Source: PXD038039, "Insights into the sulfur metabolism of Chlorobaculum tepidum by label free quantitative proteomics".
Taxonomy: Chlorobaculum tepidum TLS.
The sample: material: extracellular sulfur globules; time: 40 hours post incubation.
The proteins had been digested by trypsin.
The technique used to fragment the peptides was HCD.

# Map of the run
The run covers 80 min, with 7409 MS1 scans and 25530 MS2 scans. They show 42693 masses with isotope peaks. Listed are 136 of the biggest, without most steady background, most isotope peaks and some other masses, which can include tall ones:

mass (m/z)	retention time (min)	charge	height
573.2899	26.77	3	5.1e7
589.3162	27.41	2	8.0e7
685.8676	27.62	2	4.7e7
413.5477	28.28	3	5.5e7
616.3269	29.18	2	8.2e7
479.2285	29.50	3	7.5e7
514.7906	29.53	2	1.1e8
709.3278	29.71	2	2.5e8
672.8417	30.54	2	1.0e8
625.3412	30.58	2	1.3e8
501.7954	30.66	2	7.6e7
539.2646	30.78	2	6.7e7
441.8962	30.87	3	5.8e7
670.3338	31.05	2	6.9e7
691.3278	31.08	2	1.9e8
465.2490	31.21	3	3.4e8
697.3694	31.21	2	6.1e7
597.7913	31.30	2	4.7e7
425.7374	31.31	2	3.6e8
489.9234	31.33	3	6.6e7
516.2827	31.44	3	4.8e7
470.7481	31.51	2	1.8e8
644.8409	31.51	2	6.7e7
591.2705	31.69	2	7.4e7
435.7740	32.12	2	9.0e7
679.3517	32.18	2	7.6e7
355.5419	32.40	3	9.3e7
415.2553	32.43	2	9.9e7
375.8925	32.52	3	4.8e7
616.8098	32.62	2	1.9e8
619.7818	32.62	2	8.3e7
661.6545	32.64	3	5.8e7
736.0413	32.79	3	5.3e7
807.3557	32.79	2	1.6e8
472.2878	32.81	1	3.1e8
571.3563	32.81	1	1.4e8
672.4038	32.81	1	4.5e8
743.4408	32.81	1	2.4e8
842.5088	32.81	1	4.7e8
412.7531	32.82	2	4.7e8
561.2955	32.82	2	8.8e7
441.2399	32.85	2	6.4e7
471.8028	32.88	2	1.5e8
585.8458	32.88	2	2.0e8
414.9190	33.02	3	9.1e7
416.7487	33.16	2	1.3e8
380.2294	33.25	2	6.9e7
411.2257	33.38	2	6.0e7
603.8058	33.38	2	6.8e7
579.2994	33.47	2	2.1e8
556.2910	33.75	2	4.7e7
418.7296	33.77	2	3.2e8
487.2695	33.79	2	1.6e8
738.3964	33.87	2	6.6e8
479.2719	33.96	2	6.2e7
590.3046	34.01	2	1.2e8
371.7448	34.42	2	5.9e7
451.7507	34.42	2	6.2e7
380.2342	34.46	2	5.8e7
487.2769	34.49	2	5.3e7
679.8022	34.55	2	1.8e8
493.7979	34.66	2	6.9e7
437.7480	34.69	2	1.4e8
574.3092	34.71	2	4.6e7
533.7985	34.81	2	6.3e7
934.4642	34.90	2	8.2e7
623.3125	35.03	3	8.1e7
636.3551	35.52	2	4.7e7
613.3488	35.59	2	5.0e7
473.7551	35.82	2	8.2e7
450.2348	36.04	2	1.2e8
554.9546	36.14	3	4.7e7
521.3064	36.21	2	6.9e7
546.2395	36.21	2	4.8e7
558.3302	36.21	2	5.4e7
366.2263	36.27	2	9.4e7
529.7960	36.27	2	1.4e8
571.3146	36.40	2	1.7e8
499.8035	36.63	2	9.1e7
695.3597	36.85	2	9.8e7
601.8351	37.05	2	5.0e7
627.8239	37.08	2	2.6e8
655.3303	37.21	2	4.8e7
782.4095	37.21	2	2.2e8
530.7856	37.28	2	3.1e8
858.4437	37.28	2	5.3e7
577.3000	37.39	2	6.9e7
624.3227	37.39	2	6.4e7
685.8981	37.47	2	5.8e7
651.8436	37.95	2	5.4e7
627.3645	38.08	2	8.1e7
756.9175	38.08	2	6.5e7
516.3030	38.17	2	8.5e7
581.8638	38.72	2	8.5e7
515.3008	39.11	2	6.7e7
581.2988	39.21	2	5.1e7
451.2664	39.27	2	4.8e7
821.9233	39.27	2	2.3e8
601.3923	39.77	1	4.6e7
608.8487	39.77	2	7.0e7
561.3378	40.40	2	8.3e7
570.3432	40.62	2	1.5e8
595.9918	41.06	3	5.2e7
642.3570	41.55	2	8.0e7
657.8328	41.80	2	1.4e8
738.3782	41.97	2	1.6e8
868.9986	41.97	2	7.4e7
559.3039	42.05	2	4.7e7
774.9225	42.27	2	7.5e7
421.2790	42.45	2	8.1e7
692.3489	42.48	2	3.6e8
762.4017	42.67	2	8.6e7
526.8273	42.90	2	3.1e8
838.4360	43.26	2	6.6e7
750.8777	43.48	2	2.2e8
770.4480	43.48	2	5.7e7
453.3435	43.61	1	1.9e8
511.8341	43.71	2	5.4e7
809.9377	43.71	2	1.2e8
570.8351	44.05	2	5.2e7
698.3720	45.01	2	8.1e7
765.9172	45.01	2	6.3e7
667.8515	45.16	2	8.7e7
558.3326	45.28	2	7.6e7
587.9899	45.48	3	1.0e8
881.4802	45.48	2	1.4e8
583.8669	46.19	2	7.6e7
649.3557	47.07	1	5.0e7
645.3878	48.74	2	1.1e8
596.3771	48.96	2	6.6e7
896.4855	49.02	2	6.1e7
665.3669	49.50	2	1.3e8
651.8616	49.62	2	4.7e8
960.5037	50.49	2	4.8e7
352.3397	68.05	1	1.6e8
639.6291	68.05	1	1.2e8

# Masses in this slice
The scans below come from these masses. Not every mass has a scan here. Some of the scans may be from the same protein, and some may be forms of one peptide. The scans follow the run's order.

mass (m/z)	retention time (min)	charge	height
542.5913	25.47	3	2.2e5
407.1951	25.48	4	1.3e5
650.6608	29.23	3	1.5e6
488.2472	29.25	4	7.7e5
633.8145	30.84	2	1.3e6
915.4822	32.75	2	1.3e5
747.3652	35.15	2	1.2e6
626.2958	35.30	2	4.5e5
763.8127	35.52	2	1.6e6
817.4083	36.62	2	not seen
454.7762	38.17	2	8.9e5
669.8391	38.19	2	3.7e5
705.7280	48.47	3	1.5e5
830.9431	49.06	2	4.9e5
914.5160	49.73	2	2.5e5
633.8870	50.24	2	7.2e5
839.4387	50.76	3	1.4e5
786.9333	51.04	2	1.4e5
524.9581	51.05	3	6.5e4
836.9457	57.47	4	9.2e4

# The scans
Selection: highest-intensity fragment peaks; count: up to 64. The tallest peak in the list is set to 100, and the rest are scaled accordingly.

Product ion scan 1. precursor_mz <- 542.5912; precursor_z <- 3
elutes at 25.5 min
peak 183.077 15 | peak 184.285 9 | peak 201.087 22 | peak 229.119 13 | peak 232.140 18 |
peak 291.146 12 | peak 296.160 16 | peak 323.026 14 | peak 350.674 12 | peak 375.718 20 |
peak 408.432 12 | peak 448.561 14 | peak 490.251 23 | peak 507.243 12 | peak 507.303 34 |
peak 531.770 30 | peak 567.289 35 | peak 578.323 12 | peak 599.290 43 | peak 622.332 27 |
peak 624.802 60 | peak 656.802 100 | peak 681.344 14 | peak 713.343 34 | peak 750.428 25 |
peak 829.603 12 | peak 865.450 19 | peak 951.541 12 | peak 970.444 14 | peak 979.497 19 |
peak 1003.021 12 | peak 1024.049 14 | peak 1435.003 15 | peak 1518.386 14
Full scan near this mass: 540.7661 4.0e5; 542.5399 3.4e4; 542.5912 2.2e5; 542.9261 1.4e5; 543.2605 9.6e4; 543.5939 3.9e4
Candidates:
1) EAIDAM[Oxidation]NDKDFKGR, very strong, 99%
Protein: RNA-binding protein (CT0132, Q8KG36)
Peak assignments: 232.140 = y2, 507.303 = y4, 622.332 = y5, 750.428 = y6, 375.718 = y6^2, 865.450 = y7, 979.497 = y8, 490.251 = y8^2, 599.290 = y10^2, 656.802 = y11^2, 713.343 = y12^2, 201.087 = b2, 567.289 = y10-64^2, 624.802 = y11-64^2, 681.344 = y12-64^2, 183.077 = b2-18, 296.160 = b3-18, 229.119 = internal-ID

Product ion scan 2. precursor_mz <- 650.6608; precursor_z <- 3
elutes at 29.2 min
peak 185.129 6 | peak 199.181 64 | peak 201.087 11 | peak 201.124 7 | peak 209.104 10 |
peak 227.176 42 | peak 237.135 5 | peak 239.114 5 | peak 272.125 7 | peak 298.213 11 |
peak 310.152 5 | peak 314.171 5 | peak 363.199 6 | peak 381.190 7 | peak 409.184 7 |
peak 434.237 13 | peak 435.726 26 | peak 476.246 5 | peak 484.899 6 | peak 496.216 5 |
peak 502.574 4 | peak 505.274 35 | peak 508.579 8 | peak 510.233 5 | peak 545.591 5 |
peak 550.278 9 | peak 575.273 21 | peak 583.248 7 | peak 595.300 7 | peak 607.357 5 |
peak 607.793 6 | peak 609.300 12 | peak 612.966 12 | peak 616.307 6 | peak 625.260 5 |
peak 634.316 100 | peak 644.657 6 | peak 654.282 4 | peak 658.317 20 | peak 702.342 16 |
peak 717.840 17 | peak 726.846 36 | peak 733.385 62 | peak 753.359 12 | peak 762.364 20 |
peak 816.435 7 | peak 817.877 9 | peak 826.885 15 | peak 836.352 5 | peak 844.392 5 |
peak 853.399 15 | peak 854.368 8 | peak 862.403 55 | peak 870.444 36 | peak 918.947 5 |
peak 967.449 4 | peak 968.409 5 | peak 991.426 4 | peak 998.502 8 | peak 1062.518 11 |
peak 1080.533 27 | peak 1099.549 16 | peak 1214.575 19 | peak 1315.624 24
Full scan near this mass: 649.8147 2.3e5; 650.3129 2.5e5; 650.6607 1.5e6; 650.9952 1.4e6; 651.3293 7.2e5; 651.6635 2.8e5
Candidates:
1) LLAEAHTDTQHVEAATSR, very strong, 99%
Protein: NADH dehydrogenase I, subunit 5 (ndhF, Q8KEB5)
Peak assignments: 363.199 = y3, 434.237 = y4, 505.274 = y5, 634.316 = y6, 733.385 = y7, 870.444 = y8, 435.726 = y8^2, 998.502 = y9, 1099.549 = y10, 550.278 = y10^2, 1214.575 = y11, 607.793 = y11^2, 1315.624 = y12, 658.317 = y12^2, 726.846 = y13^2, 762.364 = y14^2, 826.885 = y15^2, 862.403 = y16^2, 575.273 = y16^3, 918.947 = y17^2, 612.966 = y17^3, 227.176 = b2, 298.213 = b3, 1080.533 = b10, 609.300 = b11^2, 616.307 = y6-18, 717.840 = y13-18^2, 753.359 = y14-18^2, 817.877 = y15-18^2, 1062.518 = b10-18, 199.181 = a2, 644.657 = precursor-18^3, 185.129 = internal-LA, 201.087 = internal-AE, 209.104 = internal-AH, 237.135 = internal-HV, 239.114 = internal-HT, 272.125 = internal-AEA, 310.152 = internal-AHT, 314.171 = internal-LAE, 409.184 = internal-AEAH

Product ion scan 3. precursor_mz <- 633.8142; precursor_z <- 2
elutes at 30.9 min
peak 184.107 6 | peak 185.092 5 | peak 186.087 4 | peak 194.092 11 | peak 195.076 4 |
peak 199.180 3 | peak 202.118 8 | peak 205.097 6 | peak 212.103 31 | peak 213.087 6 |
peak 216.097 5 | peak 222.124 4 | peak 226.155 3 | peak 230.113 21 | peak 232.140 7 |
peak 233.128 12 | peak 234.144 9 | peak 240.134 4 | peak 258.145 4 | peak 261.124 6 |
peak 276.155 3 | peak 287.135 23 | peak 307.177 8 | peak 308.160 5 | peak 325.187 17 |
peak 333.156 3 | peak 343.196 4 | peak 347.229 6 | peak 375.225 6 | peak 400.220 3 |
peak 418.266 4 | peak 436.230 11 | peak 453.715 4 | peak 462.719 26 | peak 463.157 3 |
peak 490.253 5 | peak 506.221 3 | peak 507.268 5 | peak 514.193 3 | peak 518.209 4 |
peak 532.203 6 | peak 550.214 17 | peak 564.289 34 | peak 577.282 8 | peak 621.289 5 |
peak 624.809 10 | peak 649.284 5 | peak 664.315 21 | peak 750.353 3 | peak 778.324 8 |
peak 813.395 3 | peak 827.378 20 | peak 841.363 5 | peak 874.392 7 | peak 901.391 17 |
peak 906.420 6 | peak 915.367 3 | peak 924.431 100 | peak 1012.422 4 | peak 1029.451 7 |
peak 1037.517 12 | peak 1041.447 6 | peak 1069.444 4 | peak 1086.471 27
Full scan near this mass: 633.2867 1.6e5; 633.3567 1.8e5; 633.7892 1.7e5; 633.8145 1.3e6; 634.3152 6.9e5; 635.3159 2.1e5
Candidates:
1) QTIPYSSDVEK, very strong, 99%
Protein: ATPase, ParA family (CT0883, Q8KE10)
Peak assignments: 276.155 = y2, 375.225 = y3, 490.253 = y4, 577.282 = y5, 664.315 = y6, 827.378 = y7, 924.431 = y8, 462.719 = y8^2, 1037.517 = y9, 230.113 = b2, 343.196 = b3, 258.145 = y2-18, 906.420 = y8-18, 453.715 = y8-18^2, 212.103 = b2-18, 213.087 = b2-17, 325.187 = b3-18, 874.392 = b8-18, 202.118 = a2, 624.809 = precursor-18^2, 233.128 = internal-PY-28, 261.124 = internal-PY, 550.214 = internal-PYSSD, 649.284 = internal-PYSSDV

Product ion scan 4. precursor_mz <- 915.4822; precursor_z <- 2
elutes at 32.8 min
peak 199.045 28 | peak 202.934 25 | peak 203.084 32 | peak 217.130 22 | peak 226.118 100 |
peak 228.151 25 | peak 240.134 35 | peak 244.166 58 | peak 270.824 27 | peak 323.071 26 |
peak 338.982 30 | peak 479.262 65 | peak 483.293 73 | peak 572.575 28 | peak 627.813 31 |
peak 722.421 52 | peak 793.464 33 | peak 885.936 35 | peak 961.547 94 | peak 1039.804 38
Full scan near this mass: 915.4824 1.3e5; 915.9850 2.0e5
Candidates:
1) AMTPQPTAAPAAPAAPAAPK, strong, 90%
Protein: Chlorosome envelope protein H (csmH, H2VFJ1)
Peak assignments: 244.166 = y2, 483.293 = y5, 722.421 = y8, 793.464 = y9, 961.547 = y11, 203.084 = b2, 240.134 = internal-AAP, 479.262 = internal-PAAPAA

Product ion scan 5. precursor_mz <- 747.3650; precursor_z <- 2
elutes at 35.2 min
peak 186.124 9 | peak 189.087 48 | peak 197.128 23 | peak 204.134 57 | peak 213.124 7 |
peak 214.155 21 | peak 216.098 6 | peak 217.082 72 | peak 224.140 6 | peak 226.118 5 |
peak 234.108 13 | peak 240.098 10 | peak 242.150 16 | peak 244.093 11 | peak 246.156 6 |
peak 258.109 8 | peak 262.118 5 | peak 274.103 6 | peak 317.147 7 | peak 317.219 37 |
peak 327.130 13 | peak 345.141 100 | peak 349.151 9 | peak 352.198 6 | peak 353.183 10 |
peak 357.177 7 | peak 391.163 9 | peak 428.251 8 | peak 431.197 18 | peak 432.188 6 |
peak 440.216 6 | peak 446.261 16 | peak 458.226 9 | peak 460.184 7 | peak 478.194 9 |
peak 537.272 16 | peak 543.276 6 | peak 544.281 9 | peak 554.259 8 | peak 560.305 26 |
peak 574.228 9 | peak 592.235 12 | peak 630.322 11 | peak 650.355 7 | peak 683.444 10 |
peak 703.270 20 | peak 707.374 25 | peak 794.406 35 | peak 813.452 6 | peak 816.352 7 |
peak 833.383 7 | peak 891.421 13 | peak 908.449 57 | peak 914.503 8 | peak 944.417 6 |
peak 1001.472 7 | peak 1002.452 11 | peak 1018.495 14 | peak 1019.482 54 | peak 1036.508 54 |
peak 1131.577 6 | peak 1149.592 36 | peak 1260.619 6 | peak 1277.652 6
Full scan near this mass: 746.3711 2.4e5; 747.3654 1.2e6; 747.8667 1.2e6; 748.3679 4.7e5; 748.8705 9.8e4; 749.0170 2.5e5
Candidates:
1) SEQIQNSFNELGK, very strong, 99%
Protein: Chlorosome envelope protein H (csmH, H2VFJ1)
Peak assignments: 204.134 = y2, 317.219 = y3, 446.261 = y4, 560.305 = y5, 707.374 = y6, 794.406 = y7, 908.449 = y8, 1036.508 = y9, 1149.592 = y10, 1277.652 = y11, 217.082 = b2, 345.141 = b3, 458.226 = b4, 186.124 = y2-18, 428.251 = y4-18, 543.276 = y5-17, 891.421 = y8-17, 1018.495 = y9-18, 1019.482 = y9-17, 1131.577 = y10-18, 1260.619 = y11-17, 630.322 = y11-18^2, 327.130 = b3-18, 440.216 = b4-18, 189.087 = a2, 317.147 = a3, 214.155 = internal-QI-28, 216.098 = internal-NE-28, 240.098 = internal-EQ-18, 242.150 = internal-QI, 244.093 = internal-NE, 258.109 = internal-EQ, 262.118 = internal-FN, 349.151 = internal-NSF, 357.177 = internal-NEL, 391.163 = internal-FNE, 478.194 = internal-SFNE

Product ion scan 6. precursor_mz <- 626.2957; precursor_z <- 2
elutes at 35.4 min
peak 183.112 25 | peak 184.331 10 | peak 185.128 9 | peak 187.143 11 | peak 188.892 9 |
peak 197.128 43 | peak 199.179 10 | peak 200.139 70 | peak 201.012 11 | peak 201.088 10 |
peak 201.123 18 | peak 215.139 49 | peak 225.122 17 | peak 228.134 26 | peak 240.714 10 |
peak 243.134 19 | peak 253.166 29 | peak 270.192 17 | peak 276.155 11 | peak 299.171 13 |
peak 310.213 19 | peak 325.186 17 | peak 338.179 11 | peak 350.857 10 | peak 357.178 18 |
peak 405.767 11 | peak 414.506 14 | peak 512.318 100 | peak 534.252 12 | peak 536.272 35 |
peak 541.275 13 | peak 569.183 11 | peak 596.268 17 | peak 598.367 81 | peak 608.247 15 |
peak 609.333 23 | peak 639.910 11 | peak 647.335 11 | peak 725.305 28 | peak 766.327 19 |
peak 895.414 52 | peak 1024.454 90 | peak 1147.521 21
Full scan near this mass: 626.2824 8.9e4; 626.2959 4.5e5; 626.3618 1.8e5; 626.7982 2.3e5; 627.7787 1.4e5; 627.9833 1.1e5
Candidates:
1) NLEGLEEEYR, very strong, 99%
Protein: ATPase, ParA family (CT0883, Q8KE10)
Peak assignments: 338.179 = y2, 596.268 = y4, 725.305 = y5, 895.414 = y7, 1024.454 = y8, 228.134 = b2, 357.178 = b3, 200.139 = a2

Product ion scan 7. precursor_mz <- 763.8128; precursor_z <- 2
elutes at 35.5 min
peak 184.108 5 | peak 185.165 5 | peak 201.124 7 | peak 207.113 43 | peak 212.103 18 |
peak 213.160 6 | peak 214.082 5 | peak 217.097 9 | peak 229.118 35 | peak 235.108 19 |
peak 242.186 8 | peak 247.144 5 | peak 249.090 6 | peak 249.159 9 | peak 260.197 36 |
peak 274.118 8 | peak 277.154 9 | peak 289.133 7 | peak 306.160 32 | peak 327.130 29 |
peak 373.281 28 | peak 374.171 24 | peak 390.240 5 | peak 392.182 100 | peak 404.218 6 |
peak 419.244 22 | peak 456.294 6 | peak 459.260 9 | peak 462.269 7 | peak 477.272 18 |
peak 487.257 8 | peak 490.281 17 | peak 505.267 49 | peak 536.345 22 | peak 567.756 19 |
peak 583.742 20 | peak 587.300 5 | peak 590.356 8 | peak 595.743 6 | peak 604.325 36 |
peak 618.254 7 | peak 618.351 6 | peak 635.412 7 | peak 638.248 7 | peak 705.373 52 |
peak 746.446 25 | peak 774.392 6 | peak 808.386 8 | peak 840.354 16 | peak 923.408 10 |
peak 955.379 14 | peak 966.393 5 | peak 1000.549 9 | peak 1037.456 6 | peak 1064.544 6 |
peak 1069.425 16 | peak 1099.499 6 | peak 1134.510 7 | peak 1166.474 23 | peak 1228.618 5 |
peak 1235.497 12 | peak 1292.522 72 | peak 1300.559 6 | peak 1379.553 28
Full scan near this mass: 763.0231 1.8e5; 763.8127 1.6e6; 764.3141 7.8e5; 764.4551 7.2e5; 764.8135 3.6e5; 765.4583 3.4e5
Candidates: no reliable match

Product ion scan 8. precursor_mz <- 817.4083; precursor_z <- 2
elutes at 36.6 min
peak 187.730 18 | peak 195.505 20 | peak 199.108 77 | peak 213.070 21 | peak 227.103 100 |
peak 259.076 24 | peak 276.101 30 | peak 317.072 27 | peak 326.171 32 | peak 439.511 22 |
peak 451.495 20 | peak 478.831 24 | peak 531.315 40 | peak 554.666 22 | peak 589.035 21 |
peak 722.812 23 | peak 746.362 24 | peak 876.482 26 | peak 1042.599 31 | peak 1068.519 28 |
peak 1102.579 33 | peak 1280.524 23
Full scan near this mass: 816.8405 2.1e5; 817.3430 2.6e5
Candidates: not identified

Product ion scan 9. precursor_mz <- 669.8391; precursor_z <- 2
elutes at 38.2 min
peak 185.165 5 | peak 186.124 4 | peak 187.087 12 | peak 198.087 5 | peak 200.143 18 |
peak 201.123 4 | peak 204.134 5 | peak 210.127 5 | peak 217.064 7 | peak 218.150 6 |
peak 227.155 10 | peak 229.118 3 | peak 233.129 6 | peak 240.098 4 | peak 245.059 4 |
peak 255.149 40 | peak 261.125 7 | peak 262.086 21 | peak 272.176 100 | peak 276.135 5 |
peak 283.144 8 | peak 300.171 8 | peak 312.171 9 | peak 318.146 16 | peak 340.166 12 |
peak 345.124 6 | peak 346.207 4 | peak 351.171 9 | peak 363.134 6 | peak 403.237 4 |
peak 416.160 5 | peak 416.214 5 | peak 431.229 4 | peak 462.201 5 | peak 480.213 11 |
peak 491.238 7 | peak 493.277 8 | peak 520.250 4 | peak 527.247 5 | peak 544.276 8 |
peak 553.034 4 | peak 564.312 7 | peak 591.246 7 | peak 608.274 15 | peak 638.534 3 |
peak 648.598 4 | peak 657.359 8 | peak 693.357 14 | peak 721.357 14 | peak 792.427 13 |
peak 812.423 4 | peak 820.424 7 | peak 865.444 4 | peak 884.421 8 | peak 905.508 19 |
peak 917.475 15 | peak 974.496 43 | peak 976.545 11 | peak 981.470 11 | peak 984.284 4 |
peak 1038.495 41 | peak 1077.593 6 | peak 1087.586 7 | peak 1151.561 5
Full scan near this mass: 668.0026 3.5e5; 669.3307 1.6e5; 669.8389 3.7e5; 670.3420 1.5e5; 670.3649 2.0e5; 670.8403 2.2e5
Candidates:
1) M[Oxidation]NTALVEAFQAK, very strong, 99%
Protein: A/G-specific adenine glycosylase, putative (CT1162, Q8KD92)
Peak assignments: 218.150 = y2, 346.207 = y3, 493.277 = y4, 564.312 = y5, 693.357 = y6, 792.427 = y7, 905.508 = y8, 976.545 = y9, 1077.593 = y10, 262.086 = b2, 363.134 = b3, 201.123 = y2-17, 198.087 = b2-64, 245.059 = b2-17, 345.124 = b3-18, 416.160 = b4-18
Likely co-fragmented peptide: WIGPYIQEM[Oxidation]GK, charge 2, m/z 669.33; its peaks: 204.134 = y2, 300.171 = b2, 351.171 = y3, 480.213 = y4, 608.274 = y5, 721.357 = y6, 884.421 = y7, 981.470 = y8, 1038.495 = y9

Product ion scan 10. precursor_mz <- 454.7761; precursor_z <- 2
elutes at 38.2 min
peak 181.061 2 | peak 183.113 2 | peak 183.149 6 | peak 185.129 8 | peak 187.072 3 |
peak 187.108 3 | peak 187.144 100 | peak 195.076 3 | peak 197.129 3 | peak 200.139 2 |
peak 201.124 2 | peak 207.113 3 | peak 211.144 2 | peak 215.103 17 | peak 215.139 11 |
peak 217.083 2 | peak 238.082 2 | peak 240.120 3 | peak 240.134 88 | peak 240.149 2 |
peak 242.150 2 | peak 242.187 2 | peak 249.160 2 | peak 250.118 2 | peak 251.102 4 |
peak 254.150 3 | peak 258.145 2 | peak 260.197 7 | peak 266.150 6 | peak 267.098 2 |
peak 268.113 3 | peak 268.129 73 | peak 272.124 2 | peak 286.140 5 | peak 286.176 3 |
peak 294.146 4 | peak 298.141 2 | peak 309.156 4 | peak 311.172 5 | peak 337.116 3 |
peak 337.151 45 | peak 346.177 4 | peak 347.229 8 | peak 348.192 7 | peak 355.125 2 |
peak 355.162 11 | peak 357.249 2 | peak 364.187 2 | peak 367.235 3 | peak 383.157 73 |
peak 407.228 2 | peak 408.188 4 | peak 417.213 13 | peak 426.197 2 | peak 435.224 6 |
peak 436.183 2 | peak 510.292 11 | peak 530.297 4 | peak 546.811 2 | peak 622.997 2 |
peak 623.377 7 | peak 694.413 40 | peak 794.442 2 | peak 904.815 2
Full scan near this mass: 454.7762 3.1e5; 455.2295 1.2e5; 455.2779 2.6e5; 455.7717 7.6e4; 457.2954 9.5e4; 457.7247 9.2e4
Candidates:
1) TIALYSIK, very strong, 99%
Protein: ATPase, ParA family (CT0883, Q8KE10)
Peak assignments: 260.197 = y2, 347.229 = y3, 510.292 = y4, 623.377 = y5, 694.413 = y6, 215.139 = b2, 286.176 = b3, 242.187 = y2-18, 197.129 = b2-18, 187.144 = a2, 346.177 = internal-LYS-18, 348.192 = internal-ALY, 364.187 = internal-LYS, 435.224 = internal-ALYS

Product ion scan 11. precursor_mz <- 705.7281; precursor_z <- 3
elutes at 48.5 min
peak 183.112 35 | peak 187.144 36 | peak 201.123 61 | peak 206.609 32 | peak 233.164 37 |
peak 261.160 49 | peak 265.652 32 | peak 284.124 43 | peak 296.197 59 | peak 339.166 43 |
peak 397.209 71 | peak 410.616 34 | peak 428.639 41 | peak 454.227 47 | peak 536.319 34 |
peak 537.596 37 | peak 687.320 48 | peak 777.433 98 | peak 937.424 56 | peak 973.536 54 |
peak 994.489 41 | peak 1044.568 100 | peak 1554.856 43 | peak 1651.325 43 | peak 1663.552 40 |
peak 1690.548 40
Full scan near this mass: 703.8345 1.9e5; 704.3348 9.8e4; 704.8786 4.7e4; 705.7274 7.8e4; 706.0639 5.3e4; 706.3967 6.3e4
Candidates:
1) VTIFTPADLIAEDAGKNIVK, weak, 60%
Protein: Sulfide-quinone reductase, putative (CT0876, Q8KE17), if the peptide is right
Peak assignments: 973.536 = y9, 1044.568 = y10, 777.433 = y15^2, 201.123 = b2, 183.112 = b2-18, 296.197 = b3-18, 284.124 = internal-PAD, 397.209 = internal-PADL

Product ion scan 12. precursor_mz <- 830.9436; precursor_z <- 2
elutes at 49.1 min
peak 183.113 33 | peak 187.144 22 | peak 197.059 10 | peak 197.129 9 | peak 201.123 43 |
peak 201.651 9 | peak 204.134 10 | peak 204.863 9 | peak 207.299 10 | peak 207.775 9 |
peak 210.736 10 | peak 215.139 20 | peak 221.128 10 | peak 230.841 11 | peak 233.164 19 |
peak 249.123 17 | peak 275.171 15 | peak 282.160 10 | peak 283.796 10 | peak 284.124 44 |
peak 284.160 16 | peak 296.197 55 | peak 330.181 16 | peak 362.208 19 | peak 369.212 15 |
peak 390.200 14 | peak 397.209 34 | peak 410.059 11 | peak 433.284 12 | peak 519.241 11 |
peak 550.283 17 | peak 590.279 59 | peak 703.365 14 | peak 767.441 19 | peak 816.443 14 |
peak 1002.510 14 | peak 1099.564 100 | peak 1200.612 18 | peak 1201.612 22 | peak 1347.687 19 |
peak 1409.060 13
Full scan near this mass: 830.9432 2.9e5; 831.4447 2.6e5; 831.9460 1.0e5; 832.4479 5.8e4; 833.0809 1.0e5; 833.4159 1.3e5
Candidates:
1) VTIFTPADLIAEDAGK, very strong, 99%
Protein: Sulfide-quinone reductase, putative (CT0876, Q8KE17)
Peak assignments: 204.134 = y2, 275.171 = y3, 390.200 = y4, 519.241 = y5, 590.279 = y6, 703.365 = y7, 816.443 = y8, 1002.510 = y10, 1099.564 = y11, 550.283 = y11^2, 1200.612 = y12, 1347.687 = y13, 201.123 = b2, 183.113 = b2-18, 296.197 = b3-18, 187.144 = internal-TI-28, 197.129 = internal-TI-18, 215.139 = internal-TI, 221.128 = internal-FT-28, 249.123 = internal-FT, 284.124 = internal-PAD, 362.208 = internal-TIF, 397.209 = internal-PADL, 1201.612 = y12 13C

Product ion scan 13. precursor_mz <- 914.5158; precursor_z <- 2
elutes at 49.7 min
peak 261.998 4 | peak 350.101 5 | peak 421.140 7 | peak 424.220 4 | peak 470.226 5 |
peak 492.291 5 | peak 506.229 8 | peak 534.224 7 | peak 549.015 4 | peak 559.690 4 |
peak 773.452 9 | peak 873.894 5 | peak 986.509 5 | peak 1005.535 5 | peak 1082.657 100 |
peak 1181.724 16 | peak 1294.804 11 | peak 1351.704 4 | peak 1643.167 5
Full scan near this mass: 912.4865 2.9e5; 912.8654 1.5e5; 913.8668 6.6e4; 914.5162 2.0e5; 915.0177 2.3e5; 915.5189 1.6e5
Candidates:
1) ASDM[Oxidation]ILVPVIPTTLSVR, strong, 90%
Protein: ATPase, ParA family (CT0883, Q8KE10)
Peak assignments: 773.452 = y7, 1082.657 = y10, 1181.724 = y11, 1294.804 = y12, 421.140 = b4, 534.224 = b5, 470.226 = b5-64, 506.229 = a5, 350.101 = internal-SDM[Oxidation]

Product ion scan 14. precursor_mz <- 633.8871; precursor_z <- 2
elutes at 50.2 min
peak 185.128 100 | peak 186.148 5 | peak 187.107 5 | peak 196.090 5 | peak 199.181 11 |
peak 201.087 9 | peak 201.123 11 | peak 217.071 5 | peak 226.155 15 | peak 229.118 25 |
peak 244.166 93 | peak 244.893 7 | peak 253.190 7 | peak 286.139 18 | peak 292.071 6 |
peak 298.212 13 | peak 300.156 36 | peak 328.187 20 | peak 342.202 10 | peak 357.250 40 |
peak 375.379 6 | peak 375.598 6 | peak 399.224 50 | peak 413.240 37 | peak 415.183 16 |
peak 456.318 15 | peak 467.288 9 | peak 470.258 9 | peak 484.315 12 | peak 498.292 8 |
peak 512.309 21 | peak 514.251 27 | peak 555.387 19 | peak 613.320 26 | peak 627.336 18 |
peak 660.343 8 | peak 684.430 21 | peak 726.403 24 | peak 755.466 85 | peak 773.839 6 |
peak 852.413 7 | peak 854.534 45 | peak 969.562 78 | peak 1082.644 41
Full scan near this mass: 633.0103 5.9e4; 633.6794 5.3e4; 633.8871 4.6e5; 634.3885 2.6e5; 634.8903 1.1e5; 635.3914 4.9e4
Candidates:
1) ALLDVAEVVLPK, very strong, 99%
Protein: A/G-specific adenine glycosylase, putative (CT1162, Q8KD92)
Peak assignments: 244.166 = y2, 357.250 = y3, 456.318 = y4, 555.387 = y5, 684.430 = y6, 755.466 = y7, 854.534 = y8, 969.562 = y9, 1082.644 = y10, 185.128 = b2, 298.212 = b3, 413.240 = b4, 512.309 = b5, 226.155 = y2-18, 484.315 = a5, 201.087 = internal-AE, 201.123 = internal-LD-28, 229.118 = internal-LD, 286.139 = internal-DVA, 300.156 = internal-VAE, 328.187 = internal-LDV, 342.202 = internal-LLD, 399.224 = internal-LDVA, 415.183 = internal-DVAE

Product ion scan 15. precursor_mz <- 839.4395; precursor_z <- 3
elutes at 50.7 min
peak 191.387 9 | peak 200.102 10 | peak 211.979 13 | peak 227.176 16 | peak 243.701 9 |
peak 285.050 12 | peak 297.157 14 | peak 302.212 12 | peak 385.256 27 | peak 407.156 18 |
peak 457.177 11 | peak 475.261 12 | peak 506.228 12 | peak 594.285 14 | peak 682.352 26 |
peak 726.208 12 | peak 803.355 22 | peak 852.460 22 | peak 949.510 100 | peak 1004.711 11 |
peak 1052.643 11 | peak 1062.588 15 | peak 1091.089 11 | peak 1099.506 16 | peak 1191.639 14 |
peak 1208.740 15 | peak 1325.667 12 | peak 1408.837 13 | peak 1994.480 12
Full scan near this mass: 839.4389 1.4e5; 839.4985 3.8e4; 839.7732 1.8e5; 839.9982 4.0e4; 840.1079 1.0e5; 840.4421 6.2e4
Candidates:
1) YGGEVPAEPAQLIELPGIGVYTSR, strong, 90%
Protein: A/G-specific adenine glycosylase, putative (CT1162, Q8KD92)
Peak assignments: 682.352 = y6, 852.460 = y8, 949.510 = y9, 475.261 = y9^2, 1062.588 = y10, 1191.639 = y11, 407.156 = b4, 506.228 = b5, 803.355 = b8, 1099.506 = b11, 1325.667 = b13, 200.102 = internal-AQ, 227.176 = internal-LI, 297.157 = internal-PAQ, 594.285 = internal-PAEPAQ

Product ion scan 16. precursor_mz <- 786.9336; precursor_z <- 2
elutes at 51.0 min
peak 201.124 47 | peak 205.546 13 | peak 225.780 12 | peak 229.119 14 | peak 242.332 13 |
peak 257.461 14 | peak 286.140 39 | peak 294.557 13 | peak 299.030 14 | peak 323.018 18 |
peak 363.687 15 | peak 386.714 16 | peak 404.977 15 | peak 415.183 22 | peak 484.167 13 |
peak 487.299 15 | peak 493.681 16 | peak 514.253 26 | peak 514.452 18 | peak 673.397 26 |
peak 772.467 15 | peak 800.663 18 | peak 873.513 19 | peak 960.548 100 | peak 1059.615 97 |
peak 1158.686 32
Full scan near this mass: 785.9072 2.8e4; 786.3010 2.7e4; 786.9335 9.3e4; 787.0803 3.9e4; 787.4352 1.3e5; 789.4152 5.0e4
Candidates:
1) DIGEVVSTVVSAGIAR, very strong, 99%
Protein: tRNA-splicing ligase RtcB (rtcB, Q8KET1)
Peak assignments: 487.299 = y5, 673.397 = y7, 772.467 = y8, 873.513 = y9, 960.548 = y10, 1059.615 = y11, 1158.686 = y12, 229.119 = b2, 286.140 = b3, 415.183 = b4, 514.253 = b5, 201.124 = a2

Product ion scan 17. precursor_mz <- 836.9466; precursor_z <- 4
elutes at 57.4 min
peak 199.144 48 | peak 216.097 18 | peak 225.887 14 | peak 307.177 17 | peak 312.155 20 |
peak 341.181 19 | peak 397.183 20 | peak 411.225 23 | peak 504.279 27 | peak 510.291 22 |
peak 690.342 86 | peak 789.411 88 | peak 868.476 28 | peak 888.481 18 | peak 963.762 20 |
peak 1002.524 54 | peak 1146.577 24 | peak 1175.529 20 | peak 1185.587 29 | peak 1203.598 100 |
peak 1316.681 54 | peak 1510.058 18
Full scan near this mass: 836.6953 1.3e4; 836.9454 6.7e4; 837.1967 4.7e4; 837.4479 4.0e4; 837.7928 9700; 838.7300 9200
Candidates: unidentified

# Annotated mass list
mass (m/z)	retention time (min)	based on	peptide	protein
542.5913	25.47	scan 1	EAIDAM[Oxidation]NDKDFKGR	RNA-binding protein (Q8KG36)
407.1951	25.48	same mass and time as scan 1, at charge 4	EAIDAM[Oxidation]NDKDFKGR	RNA-binding protein (Q8KG36)
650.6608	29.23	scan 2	LLAEAHTDTQHVEAATSR	ndhF
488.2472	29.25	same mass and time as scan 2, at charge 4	LLAEAHTDTQHVEAATSR	ndhF
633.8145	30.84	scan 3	QTIPYSSDVEK	ATPase, ParA family (Q8KE10)
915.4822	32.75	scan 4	AMTPQPTAAPAAPAAPAAPK	csmH
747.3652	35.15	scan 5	SEQIQNSFNELGK	csmH
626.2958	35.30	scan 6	NLEGLEEEYR	ATPase, ParA family (Q8KE10)
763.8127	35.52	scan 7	no label	-
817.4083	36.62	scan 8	no label	-
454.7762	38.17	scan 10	TIALYSIK	ATPase, ParA family (Q8KE10)
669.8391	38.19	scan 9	M[Oxidation]NTALVEAFQAK	A/G-specific adenine glycosylase, putative (Q8KD92)
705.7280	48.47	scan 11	VTIFTPADLIAEDAGKNIVK (uncertain)	Sulfide-quinone reductase, putative (Q8KE17), if the peptide is right
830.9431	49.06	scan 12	VTIFTPADLIAEDAGK	Sulfide-quinone reductase, putative (Q8KE17)
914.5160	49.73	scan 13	ASDM[Oxidation]ILVPVIPTTLSVR	ATPase, ParA family (Q8KE10)
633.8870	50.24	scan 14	ALLDVAEVVLPK	A/G-specific adenine glycosylase, putative (Q8KD92)
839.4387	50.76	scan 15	YGGEVPAEPAQLIELPGIGVYTSR	A/G-specific adenine glycosylase, putative (Q8KD92)
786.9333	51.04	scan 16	DIGEVVSTVVSAGIAR	rtcB
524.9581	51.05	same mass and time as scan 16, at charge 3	DIGEVVSTVVSAGIAR	rtcB
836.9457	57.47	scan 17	no label	-

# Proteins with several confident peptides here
- Scans 3, 6, 10 and 13: 4 peptides of ATPase, ParA family (CT0883, Q8KE10). These scans cover residues 3-10, 109-118, 138-154 and 203-213 of its 247 residues.
- Scans 4 and 5: 2 peptides of Chlorosome envelope protein H (csmH, H2VFJ1). These scans cover residues 99-111 and 187-206 of its 212 residues.
- Scans 9, 14 and 15: 3 peptides of A/G-specific adenine glycosylase, putative (CT1162, Q8KD92). These scans cover residues 1-12, 102-125 and 161-172 of its 273 residues.